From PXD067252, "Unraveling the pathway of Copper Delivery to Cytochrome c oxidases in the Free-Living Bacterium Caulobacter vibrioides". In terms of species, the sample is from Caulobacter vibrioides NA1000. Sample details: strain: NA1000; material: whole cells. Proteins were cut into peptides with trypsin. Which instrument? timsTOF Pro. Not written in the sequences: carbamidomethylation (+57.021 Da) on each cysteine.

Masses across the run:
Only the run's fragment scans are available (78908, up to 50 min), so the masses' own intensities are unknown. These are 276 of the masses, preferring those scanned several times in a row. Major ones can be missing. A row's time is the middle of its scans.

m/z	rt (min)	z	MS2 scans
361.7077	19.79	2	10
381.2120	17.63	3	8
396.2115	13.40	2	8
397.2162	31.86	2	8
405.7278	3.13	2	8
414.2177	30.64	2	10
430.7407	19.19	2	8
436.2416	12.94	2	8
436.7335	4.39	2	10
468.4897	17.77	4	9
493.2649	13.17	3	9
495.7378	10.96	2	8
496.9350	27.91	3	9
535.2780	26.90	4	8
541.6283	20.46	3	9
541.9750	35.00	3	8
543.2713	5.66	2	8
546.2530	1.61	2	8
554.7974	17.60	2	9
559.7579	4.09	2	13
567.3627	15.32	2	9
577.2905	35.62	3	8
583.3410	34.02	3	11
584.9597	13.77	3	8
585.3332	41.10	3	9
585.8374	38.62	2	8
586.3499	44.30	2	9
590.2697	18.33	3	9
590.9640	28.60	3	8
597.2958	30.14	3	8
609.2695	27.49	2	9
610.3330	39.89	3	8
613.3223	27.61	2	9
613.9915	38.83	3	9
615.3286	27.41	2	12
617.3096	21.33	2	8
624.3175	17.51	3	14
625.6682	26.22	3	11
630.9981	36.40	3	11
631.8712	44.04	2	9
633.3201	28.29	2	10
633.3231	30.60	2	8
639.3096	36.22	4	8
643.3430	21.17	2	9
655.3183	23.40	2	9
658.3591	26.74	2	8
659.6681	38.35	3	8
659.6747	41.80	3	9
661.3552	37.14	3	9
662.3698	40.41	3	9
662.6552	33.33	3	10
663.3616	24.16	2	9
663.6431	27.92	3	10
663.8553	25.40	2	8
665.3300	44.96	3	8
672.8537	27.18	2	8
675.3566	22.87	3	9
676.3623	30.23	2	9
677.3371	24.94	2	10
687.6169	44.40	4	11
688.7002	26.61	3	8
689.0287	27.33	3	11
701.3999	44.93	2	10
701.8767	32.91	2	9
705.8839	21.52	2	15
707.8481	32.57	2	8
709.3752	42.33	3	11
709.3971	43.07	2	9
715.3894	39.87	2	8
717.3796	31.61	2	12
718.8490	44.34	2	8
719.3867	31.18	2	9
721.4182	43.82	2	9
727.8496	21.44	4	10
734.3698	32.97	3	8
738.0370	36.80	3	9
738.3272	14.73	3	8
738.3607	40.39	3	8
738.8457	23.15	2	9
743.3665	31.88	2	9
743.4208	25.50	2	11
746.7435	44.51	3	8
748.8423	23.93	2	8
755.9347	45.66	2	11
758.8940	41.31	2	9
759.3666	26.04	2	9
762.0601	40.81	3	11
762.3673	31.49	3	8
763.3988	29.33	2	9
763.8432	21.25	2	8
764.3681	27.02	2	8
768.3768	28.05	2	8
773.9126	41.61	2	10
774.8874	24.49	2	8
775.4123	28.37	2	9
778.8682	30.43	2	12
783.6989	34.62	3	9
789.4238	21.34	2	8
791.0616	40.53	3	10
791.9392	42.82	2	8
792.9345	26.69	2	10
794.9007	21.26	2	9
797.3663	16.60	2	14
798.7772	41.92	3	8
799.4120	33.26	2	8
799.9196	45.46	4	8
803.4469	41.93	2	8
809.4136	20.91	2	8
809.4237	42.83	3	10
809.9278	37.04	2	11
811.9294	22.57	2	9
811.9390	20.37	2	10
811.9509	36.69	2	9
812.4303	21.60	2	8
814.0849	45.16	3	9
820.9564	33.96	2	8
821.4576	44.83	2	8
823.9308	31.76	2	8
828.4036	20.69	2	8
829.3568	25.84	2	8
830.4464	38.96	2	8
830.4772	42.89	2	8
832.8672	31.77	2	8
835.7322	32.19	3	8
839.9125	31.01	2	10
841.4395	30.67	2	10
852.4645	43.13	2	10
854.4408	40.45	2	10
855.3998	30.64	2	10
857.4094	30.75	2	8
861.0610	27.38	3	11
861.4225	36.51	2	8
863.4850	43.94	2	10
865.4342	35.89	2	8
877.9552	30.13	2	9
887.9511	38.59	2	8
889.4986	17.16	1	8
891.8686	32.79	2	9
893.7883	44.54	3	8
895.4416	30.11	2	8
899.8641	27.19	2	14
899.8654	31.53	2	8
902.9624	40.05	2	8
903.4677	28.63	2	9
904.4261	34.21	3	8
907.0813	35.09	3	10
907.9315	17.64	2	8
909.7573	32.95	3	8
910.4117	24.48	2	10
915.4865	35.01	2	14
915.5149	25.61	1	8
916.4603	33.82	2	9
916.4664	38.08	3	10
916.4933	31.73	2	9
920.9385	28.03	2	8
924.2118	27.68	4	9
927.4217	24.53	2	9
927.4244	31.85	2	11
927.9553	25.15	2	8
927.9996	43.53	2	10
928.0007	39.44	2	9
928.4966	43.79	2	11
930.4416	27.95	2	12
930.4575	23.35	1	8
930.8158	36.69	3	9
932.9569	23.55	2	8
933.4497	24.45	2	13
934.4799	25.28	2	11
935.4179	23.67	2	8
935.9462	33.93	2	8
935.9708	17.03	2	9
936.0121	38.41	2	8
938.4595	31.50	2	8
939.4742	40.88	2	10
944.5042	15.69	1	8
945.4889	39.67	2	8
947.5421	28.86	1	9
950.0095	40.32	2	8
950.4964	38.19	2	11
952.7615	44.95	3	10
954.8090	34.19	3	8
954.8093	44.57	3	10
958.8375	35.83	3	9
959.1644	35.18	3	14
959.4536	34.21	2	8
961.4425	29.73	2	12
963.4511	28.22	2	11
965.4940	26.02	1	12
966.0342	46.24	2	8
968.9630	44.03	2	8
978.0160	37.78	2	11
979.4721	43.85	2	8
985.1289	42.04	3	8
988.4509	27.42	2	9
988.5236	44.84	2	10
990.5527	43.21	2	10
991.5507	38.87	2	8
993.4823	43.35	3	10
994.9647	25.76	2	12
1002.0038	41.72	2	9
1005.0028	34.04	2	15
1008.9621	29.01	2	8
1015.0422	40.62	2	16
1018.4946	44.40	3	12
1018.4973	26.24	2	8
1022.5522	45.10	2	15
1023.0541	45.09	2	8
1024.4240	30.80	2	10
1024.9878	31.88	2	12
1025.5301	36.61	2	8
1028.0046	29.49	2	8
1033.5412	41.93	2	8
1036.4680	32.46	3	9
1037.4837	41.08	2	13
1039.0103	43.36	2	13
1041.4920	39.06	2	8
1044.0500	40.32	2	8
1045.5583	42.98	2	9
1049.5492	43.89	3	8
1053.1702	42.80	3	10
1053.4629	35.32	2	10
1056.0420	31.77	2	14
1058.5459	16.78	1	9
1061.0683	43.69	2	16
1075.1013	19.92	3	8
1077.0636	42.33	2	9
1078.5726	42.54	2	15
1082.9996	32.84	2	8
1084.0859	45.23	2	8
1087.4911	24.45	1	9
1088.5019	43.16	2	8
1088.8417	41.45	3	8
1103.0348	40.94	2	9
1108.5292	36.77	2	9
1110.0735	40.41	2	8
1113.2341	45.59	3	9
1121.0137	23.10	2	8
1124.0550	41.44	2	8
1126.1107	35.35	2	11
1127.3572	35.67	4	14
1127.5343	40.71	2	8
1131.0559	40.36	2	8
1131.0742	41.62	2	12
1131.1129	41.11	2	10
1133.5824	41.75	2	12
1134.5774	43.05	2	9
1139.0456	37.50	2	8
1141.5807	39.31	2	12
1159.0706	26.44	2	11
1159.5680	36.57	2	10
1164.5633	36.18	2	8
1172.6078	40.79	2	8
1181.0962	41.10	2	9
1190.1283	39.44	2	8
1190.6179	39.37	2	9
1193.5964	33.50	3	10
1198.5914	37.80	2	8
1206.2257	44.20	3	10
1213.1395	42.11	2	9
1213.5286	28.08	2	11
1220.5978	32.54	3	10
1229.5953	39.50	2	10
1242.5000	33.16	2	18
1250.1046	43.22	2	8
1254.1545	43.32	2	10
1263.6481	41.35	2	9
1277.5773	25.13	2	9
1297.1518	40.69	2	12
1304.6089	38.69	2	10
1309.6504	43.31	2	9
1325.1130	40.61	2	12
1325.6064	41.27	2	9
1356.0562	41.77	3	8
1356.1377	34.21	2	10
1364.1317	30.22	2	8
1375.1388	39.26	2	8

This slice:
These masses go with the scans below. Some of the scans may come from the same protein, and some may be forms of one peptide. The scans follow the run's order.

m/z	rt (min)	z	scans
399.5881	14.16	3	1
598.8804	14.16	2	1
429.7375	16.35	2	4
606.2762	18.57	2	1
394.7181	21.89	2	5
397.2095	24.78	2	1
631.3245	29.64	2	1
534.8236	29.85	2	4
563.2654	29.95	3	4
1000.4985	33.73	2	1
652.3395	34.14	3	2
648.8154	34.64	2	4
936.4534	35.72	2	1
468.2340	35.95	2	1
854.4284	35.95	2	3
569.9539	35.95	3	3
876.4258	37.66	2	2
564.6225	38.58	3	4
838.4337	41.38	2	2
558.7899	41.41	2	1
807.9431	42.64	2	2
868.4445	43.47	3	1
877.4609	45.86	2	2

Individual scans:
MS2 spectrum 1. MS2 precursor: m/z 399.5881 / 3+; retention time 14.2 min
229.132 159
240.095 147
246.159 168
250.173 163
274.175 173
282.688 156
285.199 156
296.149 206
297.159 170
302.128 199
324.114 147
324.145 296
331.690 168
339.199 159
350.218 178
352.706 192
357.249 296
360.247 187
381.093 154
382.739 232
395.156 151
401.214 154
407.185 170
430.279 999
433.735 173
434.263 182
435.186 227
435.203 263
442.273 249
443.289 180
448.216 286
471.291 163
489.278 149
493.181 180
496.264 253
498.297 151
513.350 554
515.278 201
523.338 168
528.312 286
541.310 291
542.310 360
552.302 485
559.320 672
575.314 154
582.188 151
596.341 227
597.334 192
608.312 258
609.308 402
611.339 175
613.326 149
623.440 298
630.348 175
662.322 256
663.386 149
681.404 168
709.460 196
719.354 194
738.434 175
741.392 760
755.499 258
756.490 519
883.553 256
Match: VITGANKRPLK (90%)
Source protein: DNA-directed RNA polymerase subunit beta' (rpoC, Q9AAU1)
Marked peaks: 513.350 -> y4, 357.249 -> y3, 755.499 -> y6, 883.553 -> y8, 442.273 -> b5

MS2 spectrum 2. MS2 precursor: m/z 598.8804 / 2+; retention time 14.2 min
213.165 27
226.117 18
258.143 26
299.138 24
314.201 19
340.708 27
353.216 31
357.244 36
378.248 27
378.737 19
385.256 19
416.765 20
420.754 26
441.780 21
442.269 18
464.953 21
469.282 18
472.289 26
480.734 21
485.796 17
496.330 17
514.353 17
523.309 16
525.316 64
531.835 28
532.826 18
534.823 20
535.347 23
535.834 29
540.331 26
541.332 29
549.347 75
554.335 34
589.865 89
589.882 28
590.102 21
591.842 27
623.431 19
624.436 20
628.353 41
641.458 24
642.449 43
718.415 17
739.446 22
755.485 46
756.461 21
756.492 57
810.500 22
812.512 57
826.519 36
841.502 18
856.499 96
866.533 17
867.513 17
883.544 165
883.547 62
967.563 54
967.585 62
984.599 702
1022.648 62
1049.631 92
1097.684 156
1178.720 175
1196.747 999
The same neutral mass as scan 1, at another charge and at about the same time. Shared peaks include that scan's b5, y3, y6 and y8.
Match: VITGANKRPLK (99%)
Source protein: DNA-directed RNA polymerase subunit beta' (rpoC, Q9AAU1)
Marked peaks: 1196.747 -> precursor, 984.599 -> y9, 1097.684 -> y10, 589.865 -> precursor-H2O++, 549.347 -> y10++, 883.547 -> y8, 967.563 -> y9-NH3, 755.485 -> y6, 826.519 -> y7, 357.244 -> y3, 353.216 -> b4-H2O, 378.248 -> y6++, 540.331 -> y10-H2O++, 420.754 -> b8++, 641.458 -> y5, 442.269 -> b5, 469.282 -> b9++, 496.330 -> y4-NH3, 866.533 -> y8-NH3

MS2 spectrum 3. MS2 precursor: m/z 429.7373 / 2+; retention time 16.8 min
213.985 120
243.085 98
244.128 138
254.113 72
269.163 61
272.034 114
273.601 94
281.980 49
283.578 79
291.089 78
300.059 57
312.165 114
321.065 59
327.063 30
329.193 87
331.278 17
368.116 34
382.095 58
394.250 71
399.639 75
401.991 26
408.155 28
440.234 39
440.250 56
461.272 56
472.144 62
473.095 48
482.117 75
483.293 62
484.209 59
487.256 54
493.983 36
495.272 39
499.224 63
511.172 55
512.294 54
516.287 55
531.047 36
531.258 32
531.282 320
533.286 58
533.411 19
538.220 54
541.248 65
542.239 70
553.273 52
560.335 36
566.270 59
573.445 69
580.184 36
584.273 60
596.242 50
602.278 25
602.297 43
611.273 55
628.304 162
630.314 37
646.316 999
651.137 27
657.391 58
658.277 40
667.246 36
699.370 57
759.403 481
Match: VIDTTPGR (98%)
Source protein: DNA-directed RNA polymerase subunit beta' (rpoC, Q9AAU1)
Marked peaks: 646.316 -> y6, 759.403 -> y7, 531.282 -> y5, 628.304 -> y6-H2O, 312.165 -> y3-NH3, 329.193 -> y3

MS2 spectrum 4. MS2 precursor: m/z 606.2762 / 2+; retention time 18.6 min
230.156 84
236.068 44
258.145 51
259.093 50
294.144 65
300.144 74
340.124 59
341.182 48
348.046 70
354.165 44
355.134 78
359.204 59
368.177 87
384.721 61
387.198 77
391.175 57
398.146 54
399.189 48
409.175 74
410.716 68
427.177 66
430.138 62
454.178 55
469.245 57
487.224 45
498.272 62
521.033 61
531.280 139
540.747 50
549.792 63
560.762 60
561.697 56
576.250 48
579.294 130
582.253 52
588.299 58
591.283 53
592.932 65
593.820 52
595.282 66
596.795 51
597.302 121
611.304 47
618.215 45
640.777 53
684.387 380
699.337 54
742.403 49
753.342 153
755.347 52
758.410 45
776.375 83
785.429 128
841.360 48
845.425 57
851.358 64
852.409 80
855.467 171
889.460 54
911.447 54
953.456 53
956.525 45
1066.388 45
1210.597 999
Match: EELSGTVSDM[Oxidation]K (90%)
Source protein: DNA-directed RNA polymerase subunit beta' (rpoC, Q9AAU1)
Marked peaks: 753.342 -> y7, 531.280 -> y5-CH4SO, 368.177 -> y7-H2O++, 776.375 -> y8-CH4SO, 409.175 -> y3, 595.282 -> y5, 294.144 -> y2, 889.460 -> y9-CH4SO, 953.456 -> y9, 259.093 -> b2, 354.165 -> b3-H2O

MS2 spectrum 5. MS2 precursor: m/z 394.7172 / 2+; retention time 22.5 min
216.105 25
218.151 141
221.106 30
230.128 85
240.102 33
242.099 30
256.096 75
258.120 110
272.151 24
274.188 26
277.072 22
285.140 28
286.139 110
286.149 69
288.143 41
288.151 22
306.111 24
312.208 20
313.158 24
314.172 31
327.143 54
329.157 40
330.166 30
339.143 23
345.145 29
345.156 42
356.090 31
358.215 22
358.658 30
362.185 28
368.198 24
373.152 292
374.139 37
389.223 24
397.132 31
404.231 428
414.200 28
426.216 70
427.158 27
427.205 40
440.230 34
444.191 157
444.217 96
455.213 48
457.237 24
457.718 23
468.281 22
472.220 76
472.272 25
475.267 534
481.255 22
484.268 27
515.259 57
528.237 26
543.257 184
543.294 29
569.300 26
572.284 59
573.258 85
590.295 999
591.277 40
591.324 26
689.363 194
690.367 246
Match: VVDAWAK (99%)
Source protein: DNA-directed RNA polymerase subunit beta' (rpoC, Q9AAU1)
Marked peaks: 590.295 -> y5, 475.267 -> y4, 404.231 -> y3, 373.152 -> internal DAW, 689.363 -> y6, 444.191 -> internal DAWA, 218.151 -> y2, 286.139 -> internal VDA, 472.220 -> internal VDAW, 572.284 -> y5-H2O, 314.172 -> b3

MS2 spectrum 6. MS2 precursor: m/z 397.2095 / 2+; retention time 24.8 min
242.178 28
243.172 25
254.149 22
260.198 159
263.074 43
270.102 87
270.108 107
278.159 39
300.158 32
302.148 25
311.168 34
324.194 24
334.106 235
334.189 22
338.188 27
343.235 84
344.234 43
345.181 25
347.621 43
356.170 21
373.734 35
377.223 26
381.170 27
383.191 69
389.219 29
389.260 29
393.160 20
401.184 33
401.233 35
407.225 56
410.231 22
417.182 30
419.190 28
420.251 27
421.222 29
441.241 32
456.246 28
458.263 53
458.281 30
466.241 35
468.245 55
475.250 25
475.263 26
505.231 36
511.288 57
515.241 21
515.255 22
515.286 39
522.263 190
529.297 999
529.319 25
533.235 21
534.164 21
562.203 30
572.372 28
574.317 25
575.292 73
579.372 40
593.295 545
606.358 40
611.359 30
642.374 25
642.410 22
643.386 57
Match: SLADM[Oxidation]LK (98%)
Source protein: DNA-directed RNA polymerase subunit beta' (rpoC, Q9AAU1)
Marked peaks: 529.297 -> y5-CH4SO, 593.295 -> y5, 334.106 -> internal ADM[Oxidation], 522.263 -> y4, 260.198 -> y2, 343.235 -> y3-CH4SO, 575.292 -> y5-H2O, 407.225 -> y3, 458.263 -> y4-CH4SO, 505.231 -> y4-NH3, 300.158 -> internal LAD, 389.219 -> y3-H2O, 243.172 -> y2-NH3, 345.181 -> y6-NH3++, 254.149 -> b3-H2O

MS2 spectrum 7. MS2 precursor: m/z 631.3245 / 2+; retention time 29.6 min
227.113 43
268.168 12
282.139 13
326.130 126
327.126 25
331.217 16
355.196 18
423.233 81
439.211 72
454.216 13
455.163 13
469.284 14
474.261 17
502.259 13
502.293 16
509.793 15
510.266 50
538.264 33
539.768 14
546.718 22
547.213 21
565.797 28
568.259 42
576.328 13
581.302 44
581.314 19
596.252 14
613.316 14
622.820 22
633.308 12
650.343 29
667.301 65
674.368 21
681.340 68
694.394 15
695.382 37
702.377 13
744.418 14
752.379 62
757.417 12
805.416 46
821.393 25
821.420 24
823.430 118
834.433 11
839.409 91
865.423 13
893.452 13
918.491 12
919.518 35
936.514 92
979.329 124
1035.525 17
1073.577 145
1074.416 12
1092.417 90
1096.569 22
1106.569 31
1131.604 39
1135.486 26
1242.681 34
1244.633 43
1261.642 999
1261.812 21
Match: MGHIELASPVAH (99%)
Source protein: DNA-directed RNA polymerase subunit beta' (rpoC, Q9AAU1)
Marked peaks: 1261.642 -> precursor, 1073.577 -> y10, 326.130 -> b3, 823.430 -> y8, 936.514 -> y9, 839.409 -> b8, 423.233 -> y4, 439.211 -> b4, 681.340 -> b6, 752.379 -> b7, 510.266 -> y5, 805.416 -> y8-H2O, 581.302 -> y6, 227.113 -> y2, 568.259 -> b5, 1106.569 -> b11, 565.797 -> y11++, 821.393 -> b8-H2O, 622.820 -> precursor-NH3++, 355.196 -> internal ASPV, 1035.525 -> b10, 694.394 -> y7, 918.491 -> y9-H2O

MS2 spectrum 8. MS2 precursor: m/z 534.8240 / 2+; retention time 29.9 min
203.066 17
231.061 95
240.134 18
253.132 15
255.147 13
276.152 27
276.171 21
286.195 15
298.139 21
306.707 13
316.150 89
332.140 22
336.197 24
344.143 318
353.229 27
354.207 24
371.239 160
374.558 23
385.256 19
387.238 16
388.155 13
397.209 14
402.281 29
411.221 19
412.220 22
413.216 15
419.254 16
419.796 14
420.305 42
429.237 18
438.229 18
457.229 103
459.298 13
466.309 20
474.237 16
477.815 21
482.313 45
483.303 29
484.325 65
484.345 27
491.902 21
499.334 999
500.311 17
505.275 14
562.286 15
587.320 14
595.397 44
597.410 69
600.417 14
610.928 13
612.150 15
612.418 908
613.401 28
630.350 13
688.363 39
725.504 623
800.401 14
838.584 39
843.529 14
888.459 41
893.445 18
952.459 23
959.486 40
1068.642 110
Match: DDIIIPVRK (99%)
Source protein: DNA-directed RNA polymerase subunit beta' (rpoC, Q9AAU1)
Marked peaks: 499.334 -> y4, 612.418 -> y5, 725.504 -> y6, 344.143 -> b3, 1068.642 -> precursor, 457.229 -> b4, 231.061 -> b2, 316.150 -> a3, 482.313 -> y4-NH3, 595.397 -> y5-NH3, 838.584 -> y7, 402.281 -> y3, 353.229 -> internal PVR, 466.309 -> internal IPVR, 385.256 -> y3-NH3, 203.066 -> a2, 419.796 -> y7++

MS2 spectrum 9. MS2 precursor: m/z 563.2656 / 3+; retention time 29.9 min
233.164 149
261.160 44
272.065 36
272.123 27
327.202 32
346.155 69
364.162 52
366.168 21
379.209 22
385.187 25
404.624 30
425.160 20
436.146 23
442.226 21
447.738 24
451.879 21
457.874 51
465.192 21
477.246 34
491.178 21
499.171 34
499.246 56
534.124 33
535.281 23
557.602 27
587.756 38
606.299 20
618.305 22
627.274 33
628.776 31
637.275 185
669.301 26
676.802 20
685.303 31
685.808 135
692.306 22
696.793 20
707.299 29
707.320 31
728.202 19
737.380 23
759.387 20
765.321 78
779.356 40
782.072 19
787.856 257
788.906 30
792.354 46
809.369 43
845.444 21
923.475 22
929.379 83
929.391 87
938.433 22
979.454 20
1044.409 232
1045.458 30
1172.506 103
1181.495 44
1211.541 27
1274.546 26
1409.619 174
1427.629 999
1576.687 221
Match: IFGPTKDYECLCGK (99%)
Source protein: DNA-directed RNA polymerase subunit beta' (rpoC, Q9AAU1)
Marked peaks: 1427.629 -> y12, 787.856 -> y13++, 1044.409 -> y8, 637.275 -> y5, 1409.619 -> y12-H2O, 233.164 -> a2, 685.808 -> y11++, 1172.506 -> y9, 929.391 -> y7, 346.155 -> y3-H2O, 364.162 -> y3, 261.160 -> b2, 477.246 -> y4, 327.202 -> internal PTK, 628.776 -> y10-NH3++, 1211.541 -> b10, 442.226 -> internal PTKD, 465.192 -> y7++, 676.802 -> y11-H2O++

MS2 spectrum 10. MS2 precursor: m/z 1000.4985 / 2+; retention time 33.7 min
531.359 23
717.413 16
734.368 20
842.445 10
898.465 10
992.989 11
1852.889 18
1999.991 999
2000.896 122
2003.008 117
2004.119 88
Match: KLAEEYEQQYADGLITK isolated at M+1 (45%) or KLAEEYEQ[Deamidated]QYADGLITK (20%) or KLAEEYEQQ[Deamidated]YADGLITK (20%)
Source protein: DNA-directed RNA polymerase subunit beta' (rpoC, Q9AAU1)
Marked peaks under the best match: 531.359 -> y5, 734.368 -> b6, 1852.889 -> b16, 717.413 -> y7

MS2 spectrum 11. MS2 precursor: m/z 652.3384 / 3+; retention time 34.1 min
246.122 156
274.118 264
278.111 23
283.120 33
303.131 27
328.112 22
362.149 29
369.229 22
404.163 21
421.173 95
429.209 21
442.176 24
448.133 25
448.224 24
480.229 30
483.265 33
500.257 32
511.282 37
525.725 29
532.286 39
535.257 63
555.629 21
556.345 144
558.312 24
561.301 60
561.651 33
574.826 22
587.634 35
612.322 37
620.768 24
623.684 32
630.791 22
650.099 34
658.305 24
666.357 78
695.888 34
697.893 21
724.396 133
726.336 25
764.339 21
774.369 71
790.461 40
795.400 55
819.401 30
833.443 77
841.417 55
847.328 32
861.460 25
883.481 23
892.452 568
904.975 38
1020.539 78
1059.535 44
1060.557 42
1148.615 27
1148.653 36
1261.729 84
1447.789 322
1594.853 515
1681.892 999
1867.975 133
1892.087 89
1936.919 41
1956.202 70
Match: SWSFGEIKKPETINYR (99%)
Source protein: DNA-directed RNA polymerase subunit beta' (rpoC, Q9AAU1)
Marked peaks: 1681.892 -> y14, 892.452 -> y7, 1594.853 -> y13, 1447.789 -> y12, 274.118 -> b2, 246.122 -> a2, 1867.975 -> y15, 724.396 -> y12++, 421.173 -> internal SFGE, 1261.729 -> y10, 666.357 -> y5, 1020.539 -> y8, 561.301 -> y14+++, 795.400 -> y6, 532.286 -> b9++, 1148.653 -> y9, 695.888 -> y11++, 278.111 -> internal NY, 574.826 -> y9++

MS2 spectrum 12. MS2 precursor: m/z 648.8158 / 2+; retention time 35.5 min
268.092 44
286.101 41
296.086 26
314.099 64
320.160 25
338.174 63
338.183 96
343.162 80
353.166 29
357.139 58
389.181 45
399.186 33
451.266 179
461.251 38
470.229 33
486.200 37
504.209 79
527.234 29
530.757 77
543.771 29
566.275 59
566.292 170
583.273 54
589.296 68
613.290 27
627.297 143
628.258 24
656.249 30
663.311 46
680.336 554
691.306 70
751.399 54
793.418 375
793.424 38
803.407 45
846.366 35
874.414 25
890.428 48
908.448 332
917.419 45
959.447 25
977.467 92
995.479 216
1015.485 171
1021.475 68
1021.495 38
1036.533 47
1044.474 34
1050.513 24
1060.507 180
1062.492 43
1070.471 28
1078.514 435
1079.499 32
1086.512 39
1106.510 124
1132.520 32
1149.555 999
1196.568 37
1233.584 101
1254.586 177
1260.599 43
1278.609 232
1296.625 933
Match: FAT[Dehydrated]SDLNDLYR (65%) or FATS[Dehydrated]DLNDLYR (20%)
Too few site-determining ions to place the modification firmly.
Source protein: DNA-directed RNA polymerase subunit beta' (rpoC, Q9AAU1)
Marked peaks under the best match: 1149.555 -> y10, 1296.625 -> precursor, 680.336 -> y5, 1078.514 -> y9, 793.418 -> y6, 908.448 -> y7, 995.479 -> y8, 1060.507 -> y9-H2O, 451.266 -> y3, 566.292 -> y4, 338.183 -> y2, 977.467 -> y8-H2O, 343.162 -> internal DLN, 504.209 -> b5, 530.757 -> y9-H2O++, 566.275 -> y10-H2O++, 357.139 -> internal AT[Dehydrated]SD, 890.428 -> y7-H2O, 663.311 -> y5-NH3, 389.181 -> b4, 268.092 -> internal T[Dehydrated]SD-H2O, 286.101 -> internal T[Dehydrated]SD, 486.200 -> b5-H2O, 846.366 -> b8, 399.186 -> internal T[Dehydrated]SDL, 1132.520 -> y10-NH3, 959.447 -> b9

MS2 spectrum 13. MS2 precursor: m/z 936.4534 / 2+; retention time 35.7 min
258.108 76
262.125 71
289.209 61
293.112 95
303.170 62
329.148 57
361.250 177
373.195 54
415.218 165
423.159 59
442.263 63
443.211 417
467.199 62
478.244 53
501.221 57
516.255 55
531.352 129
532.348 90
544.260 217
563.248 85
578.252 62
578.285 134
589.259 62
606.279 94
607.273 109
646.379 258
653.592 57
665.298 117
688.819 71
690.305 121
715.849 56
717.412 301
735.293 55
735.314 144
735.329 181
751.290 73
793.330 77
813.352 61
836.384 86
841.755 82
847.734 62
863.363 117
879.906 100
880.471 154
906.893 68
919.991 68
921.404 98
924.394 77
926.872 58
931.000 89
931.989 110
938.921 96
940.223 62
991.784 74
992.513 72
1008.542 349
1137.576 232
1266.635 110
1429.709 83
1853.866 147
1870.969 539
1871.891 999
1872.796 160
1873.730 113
Match: LAEEYEQ[Deamidated]QYADGLITK (98%)
Source protein: DNA-directed RNA polymerase subunit beta' (rpoC, Q9AAU1)
Marked peaks: 1871.891 -> precursor, 443.211 -> b4, 1008.542 -> y9, 717.412 -> y7, 646.379 -> y6, 1137.576 -> y10, 361.250 -> y3, 415.218 -> a4, 880.471 -> y8, 735.314 -> b6, 578.285 -> a5, 531.352 -> y5, 1266.635 -> y11, 879.906 -> y15++, 606.279 -> b5, 1429.709 -> y12

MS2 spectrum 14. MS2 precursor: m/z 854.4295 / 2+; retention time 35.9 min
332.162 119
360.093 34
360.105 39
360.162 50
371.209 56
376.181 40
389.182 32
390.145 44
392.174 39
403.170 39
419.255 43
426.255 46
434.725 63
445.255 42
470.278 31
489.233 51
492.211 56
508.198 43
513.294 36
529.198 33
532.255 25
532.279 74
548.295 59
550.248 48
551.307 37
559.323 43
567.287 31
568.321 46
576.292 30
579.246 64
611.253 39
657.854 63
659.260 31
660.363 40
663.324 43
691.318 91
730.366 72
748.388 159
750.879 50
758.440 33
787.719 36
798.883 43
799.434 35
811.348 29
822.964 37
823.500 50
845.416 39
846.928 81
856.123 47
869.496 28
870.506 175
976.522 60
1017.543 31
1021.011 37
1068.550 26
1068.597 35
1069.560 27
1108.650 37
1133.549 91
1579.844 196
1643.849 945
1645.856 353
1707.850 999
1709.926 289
Match: IAM[Oxidation]MLDM[Oxidation]PLKDIER (75%) or IAMM[Oxidation]LDM[Oxidation]PLKDIER (15%)
Too few site-determining ions to place the modification firmly.
Source protein: DNA-directed RNA polymerase subunit beta' (rpoC, Q9AAU1)
Marked peaks under the best match: 1707.850 -> precursor, 870.506 -> y7, 332.162 -> b3, 691.318 -> b6, 532.279 -> y4, 548.295 -> a5, 663.324 -> a6, 660.363 -> y5, 845.416 -> precursor-H2O++, 1017.543 -> y8, 576.292 -> b5

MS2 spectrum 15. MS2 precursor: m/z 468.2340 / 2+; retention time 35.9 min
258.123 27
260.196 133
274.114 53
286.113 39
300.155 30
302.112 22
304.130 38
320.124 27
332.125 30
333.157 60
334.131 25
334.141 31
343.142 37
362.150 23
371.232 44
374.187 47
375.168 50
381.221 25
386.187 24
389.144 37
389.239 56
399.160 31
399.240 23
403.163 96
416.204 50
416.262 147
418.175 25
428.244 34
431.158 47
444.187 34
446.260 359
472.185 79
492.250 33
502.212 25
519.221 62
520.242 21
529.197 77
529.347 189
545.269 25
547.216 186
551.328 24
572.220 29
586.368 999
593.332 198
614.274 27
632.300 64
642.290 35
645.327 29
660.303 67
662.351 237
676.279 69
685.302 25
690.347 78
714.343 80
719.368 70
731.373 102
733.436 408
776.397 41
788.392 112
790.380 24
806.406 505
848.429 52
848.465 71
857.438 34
Relative to scan 11, the neutral mass is about 1019.54 Da lighter. Shared peaks include scan 11's b2. Moved by the same mass: scan 11's y14 to 662.351 (y6 here), y15 to 848.429 (y7 here).
Match: SWS[Dehydrated]FGEIK (90%)
Source protein: DNA-directed RNA polymerase subunit beta' (rpoC, Q9AAU1)
Marked peaks: 446.260 -> y4, 662.351 -> y6, 593.332 -> y5, 260.196 -> y2, 403.163 -> internal S[Dehydrated]FGE, 676.279 -> b6, 389.239 -> y3, 274.114 -> b2, 848.429 -> y7, 416.204 -> y7-NH3++, 371.232 -> y3-H2O, 343.142 -> b3, 428.244 -> y4-H2O, 334.141 -> internal FGE, 300.155 -> internal GEI, 645.327 -> y6-NH3

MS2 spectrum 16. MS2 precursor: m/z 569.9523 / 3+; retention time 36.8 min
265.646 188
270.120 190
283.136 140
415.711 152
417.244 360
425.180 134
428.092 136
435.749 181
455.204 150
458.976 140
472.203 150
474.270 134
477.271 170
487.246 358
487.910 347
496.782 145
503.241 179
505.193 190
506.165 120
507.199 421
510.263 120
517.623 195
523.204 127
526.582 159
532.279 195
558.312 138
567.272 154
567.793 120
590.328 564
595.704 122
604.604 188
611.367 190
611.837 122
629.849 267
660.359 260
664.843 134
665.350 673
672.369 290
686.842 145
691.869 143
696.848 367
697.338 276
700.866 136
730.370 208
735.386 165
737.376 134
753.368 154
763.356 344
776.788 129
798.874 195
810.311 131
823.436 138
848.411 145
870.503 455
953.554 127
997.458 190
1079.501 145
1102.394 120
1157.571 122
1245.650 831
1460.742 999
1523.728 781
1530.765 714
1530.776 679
Match: IAMM[Oxidation]LDM[Oxidation]PLKDIER (98%)
Source protein: DNA-directed RNA polymerase subunit beta' (rpoC, Q9AAU1)
Marked peaks: 1245.650 -> y10, 1523.728 -> y12, 1530.765 -> y13-CH4SO, 870.503 -> y7, 696.848 -> y11++, 417.244 -> y3, 660.359 -> y5, 532.279 -> y4, 435.749 -> y7++, 753.368 -> y12-H2O++, 664.843 -> y11-CH4SO++

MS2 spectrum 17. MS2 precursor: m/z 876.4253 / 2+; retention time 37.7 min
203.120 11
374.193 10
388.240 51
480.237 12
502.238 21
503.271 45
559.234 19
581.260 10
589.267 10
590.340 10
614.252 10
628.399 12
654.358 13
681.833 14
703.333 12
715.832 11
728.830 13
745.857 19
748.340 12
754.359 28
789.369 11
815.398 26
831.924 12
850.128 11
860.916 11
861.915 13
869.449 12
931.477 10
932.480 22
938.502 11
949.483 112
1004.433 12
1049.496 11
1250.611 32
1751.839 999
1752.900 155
Match: MLQESVDALFDN[Deamidated]GRR (40%)
Source protein: DNA-directed RNA polymerase subunit beta' (rpoC, Q9AAU1), if the peptide is right
Marked peaks: 1751.839 -> precursor, 949.483 -> y8, 388.240 -> y3, 503.271 -> y4, 1250.611 -> y11, 754.359 -> y13++, 502.238 -> b4, 745.857 -> y13-NH3++, 748.340 -> y6-NH3, 789.369 -> b14++, 589.267 -> b5, 931.477 -> y8-H2O

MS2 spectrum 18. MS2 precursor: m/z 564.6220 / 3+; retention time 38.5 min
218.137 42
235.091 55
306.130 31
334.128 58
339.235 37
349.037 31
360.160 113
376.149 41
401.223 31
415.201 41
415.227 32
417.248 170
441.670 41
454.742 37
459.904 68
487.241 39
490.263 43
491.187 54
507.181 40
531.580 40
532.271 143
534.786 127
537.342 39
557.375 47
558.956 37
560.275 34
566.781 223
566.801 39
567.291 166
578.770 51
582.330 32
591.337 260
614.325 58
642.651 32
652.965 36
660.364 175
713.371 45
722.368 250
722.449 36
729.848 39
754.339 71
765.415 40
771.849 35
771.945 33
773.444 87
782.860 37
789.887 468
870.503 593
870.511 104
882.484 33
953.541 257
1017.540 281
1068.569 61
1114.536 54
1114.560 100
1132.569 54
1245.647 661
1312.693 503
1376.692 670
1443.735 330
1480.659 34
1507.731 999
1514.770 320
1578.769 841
Against scan 16, the neutral mass is about 15.99 Da lighter. Recurring here: scan 16's y3, y4, y5, y7 and y10. Shifted by that mass: that scan's y12 to 1507.731.
Match: IAMMLDM[Oxidation]PLKDIER (99%)
Source protein: DNA-directed RNA polymerase subunit beta' (rpoC, Q9AAU1)
Marked peaks: 1507.731 -> y12, 1578.769 -> y13, 1376.692 -> y11, 1245.647 -> y10, 870.503 -> y7, 1312.693 -> y11-CH4SO, 789.887 -> y13++, 1443.735 -> y12-CH4SO, 1514.770 -> y13-CH4SO, 1017.540 -> y8, 953.541 -> y8-CH4SO, 566.781 -> y9++, 660.364 -> y5, 417.248 -> y3, 532.271 -> y4, 534.786 -> y9-CH4SO++, 360.160 -> internal MLD, 1114.560 -> y9-H2O, 773.444 -> y6, 1068.569 -> y9-CH4SO, 614.325 -> y10-H2O++, 1132.569 -> y9

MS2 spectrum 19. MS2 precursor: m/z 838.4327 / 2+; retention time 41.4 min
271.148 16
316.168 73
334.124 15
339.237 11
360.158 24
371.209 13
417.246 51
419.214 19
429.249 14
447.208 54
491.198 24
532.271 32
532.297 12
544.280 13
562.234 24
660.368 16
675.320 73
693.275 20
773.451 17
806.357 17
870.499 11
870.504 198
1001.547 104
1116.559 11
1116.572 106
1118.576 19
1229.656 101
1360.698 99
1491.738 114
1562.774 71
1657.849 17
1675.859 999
Against scan 18, this peptide measures about 15.99 Da lighter. Shared peaks include scan 18's y3, y4, y5, y6 and y7. Shifted by that mass: scan 18's y8 to 1001.547, y9 to 1116.572, y10 to 1229.656, y11 to 1360.698, y12 to 1491.738.
Match: IAMMLDMPLKDIER (99%)
Source protein: DNA-directed RNA polymerase subunit beta' (rpoC, Q9AAU1)
Marked peaks: 1675.859 -> precursor, 870.504 -> y7, 1491.738 -> y12, 1116.572 -> y9, 1001.547 -> y8, 1229.656 -> y10, 1360.698 -> y11, 675.320 -> b6, 316.168 -> b3, 1562.774 -> y13, 447.208 -> b4, 417.246 -> y3, 532.271 -> y4, 491.198 -> internal MMLD, 360.158 -> internal MLD, 419.214 -> a4, 806.357 -> b7, 773.451 -> y6, 660.368 -> y5, 334.124 -> internal AMM, 339.237 -> internal PLK

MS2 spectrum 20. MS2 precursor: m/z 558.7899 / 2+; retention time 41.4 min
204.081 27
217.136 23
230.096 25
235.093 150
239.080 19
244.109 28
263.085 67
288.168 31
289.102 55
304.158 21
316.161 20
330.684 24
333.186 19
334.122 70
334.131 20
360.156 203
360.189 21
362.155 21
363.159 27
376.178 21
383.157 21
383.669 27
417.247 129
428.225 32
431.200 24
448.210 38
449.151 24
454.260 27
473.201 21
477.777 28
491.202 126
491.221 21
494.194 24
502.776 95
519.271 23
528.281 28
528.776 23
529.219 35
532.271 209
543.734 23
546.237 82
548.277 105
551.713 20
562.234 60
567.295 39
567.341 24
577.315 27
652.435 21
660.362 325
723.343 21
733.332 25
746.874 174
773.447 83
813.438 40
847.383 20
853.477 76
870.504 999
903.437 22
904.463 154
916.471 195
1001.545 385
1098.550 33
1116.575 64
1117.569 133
Compared with scan 19, the neutral mass is about 559.29 Da lighter. The peaks in common include that scan's y3, y4, y5, y6, y7 and y8.
Match: DMPLKDIER (99%)
Source protein: DNA-directed RNA polymerase subunit beta' (rpoC, Q9AAU1)
Marked peaks: 870.504 -> y7, 1001.545 -> y8, 660.362 -> y5, 532.271 -> y4, 417.247 -> y3, 773.447 -> y6, 853.477 -> y7-NH3, 567.295 -> b5-H2O, 330.684 -> y5++, 304.158 -> y2

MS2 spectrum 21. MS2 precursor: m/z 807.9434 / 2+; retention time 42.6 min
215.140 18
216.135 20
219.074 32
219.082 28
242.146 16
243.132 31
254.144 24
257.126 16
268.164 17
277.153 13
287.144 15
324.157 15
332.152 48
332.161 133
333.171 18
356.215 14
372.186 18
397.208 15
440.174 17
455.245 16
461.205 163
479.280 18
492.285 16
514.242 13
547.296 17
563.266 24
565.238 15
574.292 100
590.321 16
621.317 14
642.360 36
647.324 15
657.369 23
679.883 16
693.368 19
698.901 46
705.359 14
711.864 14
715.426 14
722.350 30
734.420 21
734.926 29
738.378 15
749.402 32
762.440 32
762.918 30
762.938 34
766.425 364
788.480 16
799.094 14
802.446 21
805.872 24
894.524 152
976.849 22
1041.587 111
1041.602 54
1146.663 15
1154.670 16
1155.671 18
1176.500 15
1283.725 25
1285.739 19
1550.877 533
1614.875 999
Match: M[Oxidation]ALELFKPFIYAR (99%)
Source protein: DNA-directed RNA polymerase subunit beta' (rpoC, Q9AAU1)
Marked peaks: 1614.875 -> precursor, 766.425 -> y6, 461.205 -> b4, 894.524 -> y7, 332.161 -> b3, 1041.587 -> y8, 574.292 -> b5, 698.901 -> y11++, 642.360 -> y10++, 749.402 -> y6-NH3, 734.926 -> y12++ 13C, 219.082 -> b2, 1283.725 -> y10, 734.420 -> y12++, 1155.671 -> y9 13C, 547.296 -> b9++, 268.164 -> b3-CH4SO, 1154.670 -> y9, 397.208 -> b4-CH4SO, 356.215 -> internal LEL

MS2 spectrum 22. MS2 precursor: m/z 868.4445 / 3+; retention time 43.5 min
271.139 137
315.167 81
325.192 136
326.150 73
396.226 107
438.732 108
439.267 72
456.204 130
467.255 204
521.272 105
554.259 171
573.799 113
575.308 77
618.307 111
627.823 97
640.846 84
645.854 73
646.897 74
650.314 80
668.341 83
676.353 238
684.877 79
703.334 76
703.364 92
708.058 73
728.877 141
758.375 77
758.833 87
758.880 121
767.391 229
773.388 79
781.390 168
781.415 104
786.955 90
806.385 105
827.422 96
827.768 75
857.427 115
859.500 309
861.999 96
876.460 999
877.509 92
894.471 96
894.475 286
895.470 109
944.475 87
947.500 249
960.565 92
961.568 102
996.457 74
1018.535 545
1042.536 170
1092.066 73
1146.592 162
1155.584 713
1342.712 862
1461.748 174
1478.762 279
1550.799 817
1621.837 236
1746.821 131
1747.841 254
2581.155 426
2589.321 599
Match: [Acetyl]-M[Oxidation]NQEVLNIFNPVQAAPTFDQIR (90%)
Source protein: DNA-directed RNA polymerase subunit beta' (rpoC, Q9AAU1)
Marked peaks: 876.460 -> y7, 1342.712 -> y12, 1018.535 -> y9, 947.500 -> y8, 1146.592 -> y10, 728.877 -> y13++, 271.139 -> internal QAA, 573.799 -> y10++, 438.732 -> y7++, 396.226 -> internal PVQA

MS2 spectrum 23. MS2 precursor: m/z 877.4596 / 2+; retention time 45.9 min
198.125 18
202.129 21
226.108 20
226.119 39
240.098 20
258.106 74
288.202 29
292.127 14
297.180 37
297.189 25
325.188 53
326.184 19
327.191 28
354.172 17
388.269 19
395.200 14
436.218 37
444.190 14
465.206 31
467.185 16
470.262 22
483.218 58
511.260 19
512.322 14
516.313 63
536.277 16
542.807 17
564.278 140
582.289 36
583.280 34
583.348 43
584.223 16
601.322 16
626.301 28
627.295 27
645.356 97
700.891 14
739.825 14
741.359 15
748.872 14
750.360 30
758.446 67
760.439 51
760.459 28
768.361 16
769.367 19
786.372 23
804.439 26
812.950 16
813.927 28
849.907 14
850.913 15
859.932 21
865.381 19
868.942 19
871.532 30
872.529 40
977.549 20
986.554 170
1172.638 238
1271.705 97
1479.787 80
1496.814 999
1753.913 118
Match: EQPQVWDILEEVIR (99%)
Source protein: DNA-directed RNA polymerase subunit beta' (rpoC, Q9AAU1)
Marked peaks: 1496.814 -> y12, 1172.638 -> y9, 986.554 -> y8, 564.278 -> b5-H2O, 1753.913 -> precursor, 645.356 -> y5, 1271.705 -> y10, 1479.787 -> y12-NH3, 258.106 -> b2, 758.446 -> y6, 516.313 -> y4, 483.218 -> b4, 325.188 -> internal PQV, 226.119 -> internal QP, 582.289 -> b5, 465.206 -> b4-H2O, 750.360 -> b6-H2O, 871.532 -> y7, 288.202 -> y2, 804.439 -> y13-NH3++, 240.098 -> b2-H2O, 868.942 -> precursor-NH3++, 865.381 -> b7-H2O, 198.125 -> internal QP-CO, 768.361 -> b6, 812.950 -> y13++

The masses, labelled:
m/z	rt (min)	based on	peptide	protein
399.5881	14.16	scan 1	VITGANKRPLK	rpoC
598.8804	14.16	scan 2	VITGANKRPLK	rpoC
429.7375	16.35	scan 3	VIDTTPGR	rpoC
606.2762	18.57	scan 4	EELSGTVSDM[Oxidation]K	rpoC
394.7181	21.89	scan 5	VVDAWAK	rpoC
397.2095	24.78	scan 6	SLADM[Oxidation]LK	rpoC
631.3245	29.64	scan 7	MGHIELASPVAH	rpoC
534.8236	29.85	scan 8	DDIIIPVRK	rpoC
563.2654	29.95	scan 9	IFGPTKDYECLCGK	rpoC
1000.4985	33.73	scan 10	KLAEEYEQQYADGLITK isolated at M+1 (modification uncertain)	rpoC
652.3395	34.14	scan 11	SWSFGEIKKPETINYR	rpoC
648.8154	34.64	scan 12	FAT[Dehydrated]SDLNDLYR (site uncertain)	rpoC
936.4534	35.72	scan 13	LAEEYEQ[Deamidated]QYADGLITK	rpoC
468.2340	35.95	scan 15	SWS[Dehydrated]FGEIK	rpoC
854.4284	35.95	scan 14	IAM[Oxidation]MLDM[Oxidation]PLKDIER (site uncertain)	rpoC
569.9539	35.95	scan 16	IAMM[Oxidation]LDM[Oxidation]PLKDIER	rpoC
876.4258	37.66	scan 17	MLQESVDALFDN[Deamidated]GRR (only a guess)	rpoC, if the peptide is right
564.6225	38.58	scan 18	IAMMLDM[Oxidation]PLKDIER	rpoC
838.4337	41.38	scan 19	IAMMLDMPLKDIER	rpoC
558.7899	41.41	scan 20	DMPLKDIER	rpoC
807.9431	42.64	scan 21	M[Oxidation]ALELFKPFIYAR	rpoC
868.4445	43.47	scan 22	[Acetyl]-M[Oxidation]NQEVLNIFNPVQAAPTFDQIR	rpoC
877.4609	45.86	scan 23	EQPQVWDILEEVIR	rpoC

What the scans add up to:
- Scans 1, 2, 3, 4, 5, 6, 7, 8, 9, 10, 11, 12, 13, 14, 15, 16, 18, 19, 20, 21, 22 and 23: 18 peptides of DNA-directed RNA polymerase subunit beta' (rpoC, Q9AAU1). These scans cover residues 1-22, 33-48, 62-75, 103-114, 125-138, 205-215, 262-272, 317-334, 374-386, 406-419, 567-574, 642-650, 659-675 and 682-688 of its 1396 residues. Scan 17 may belong here too.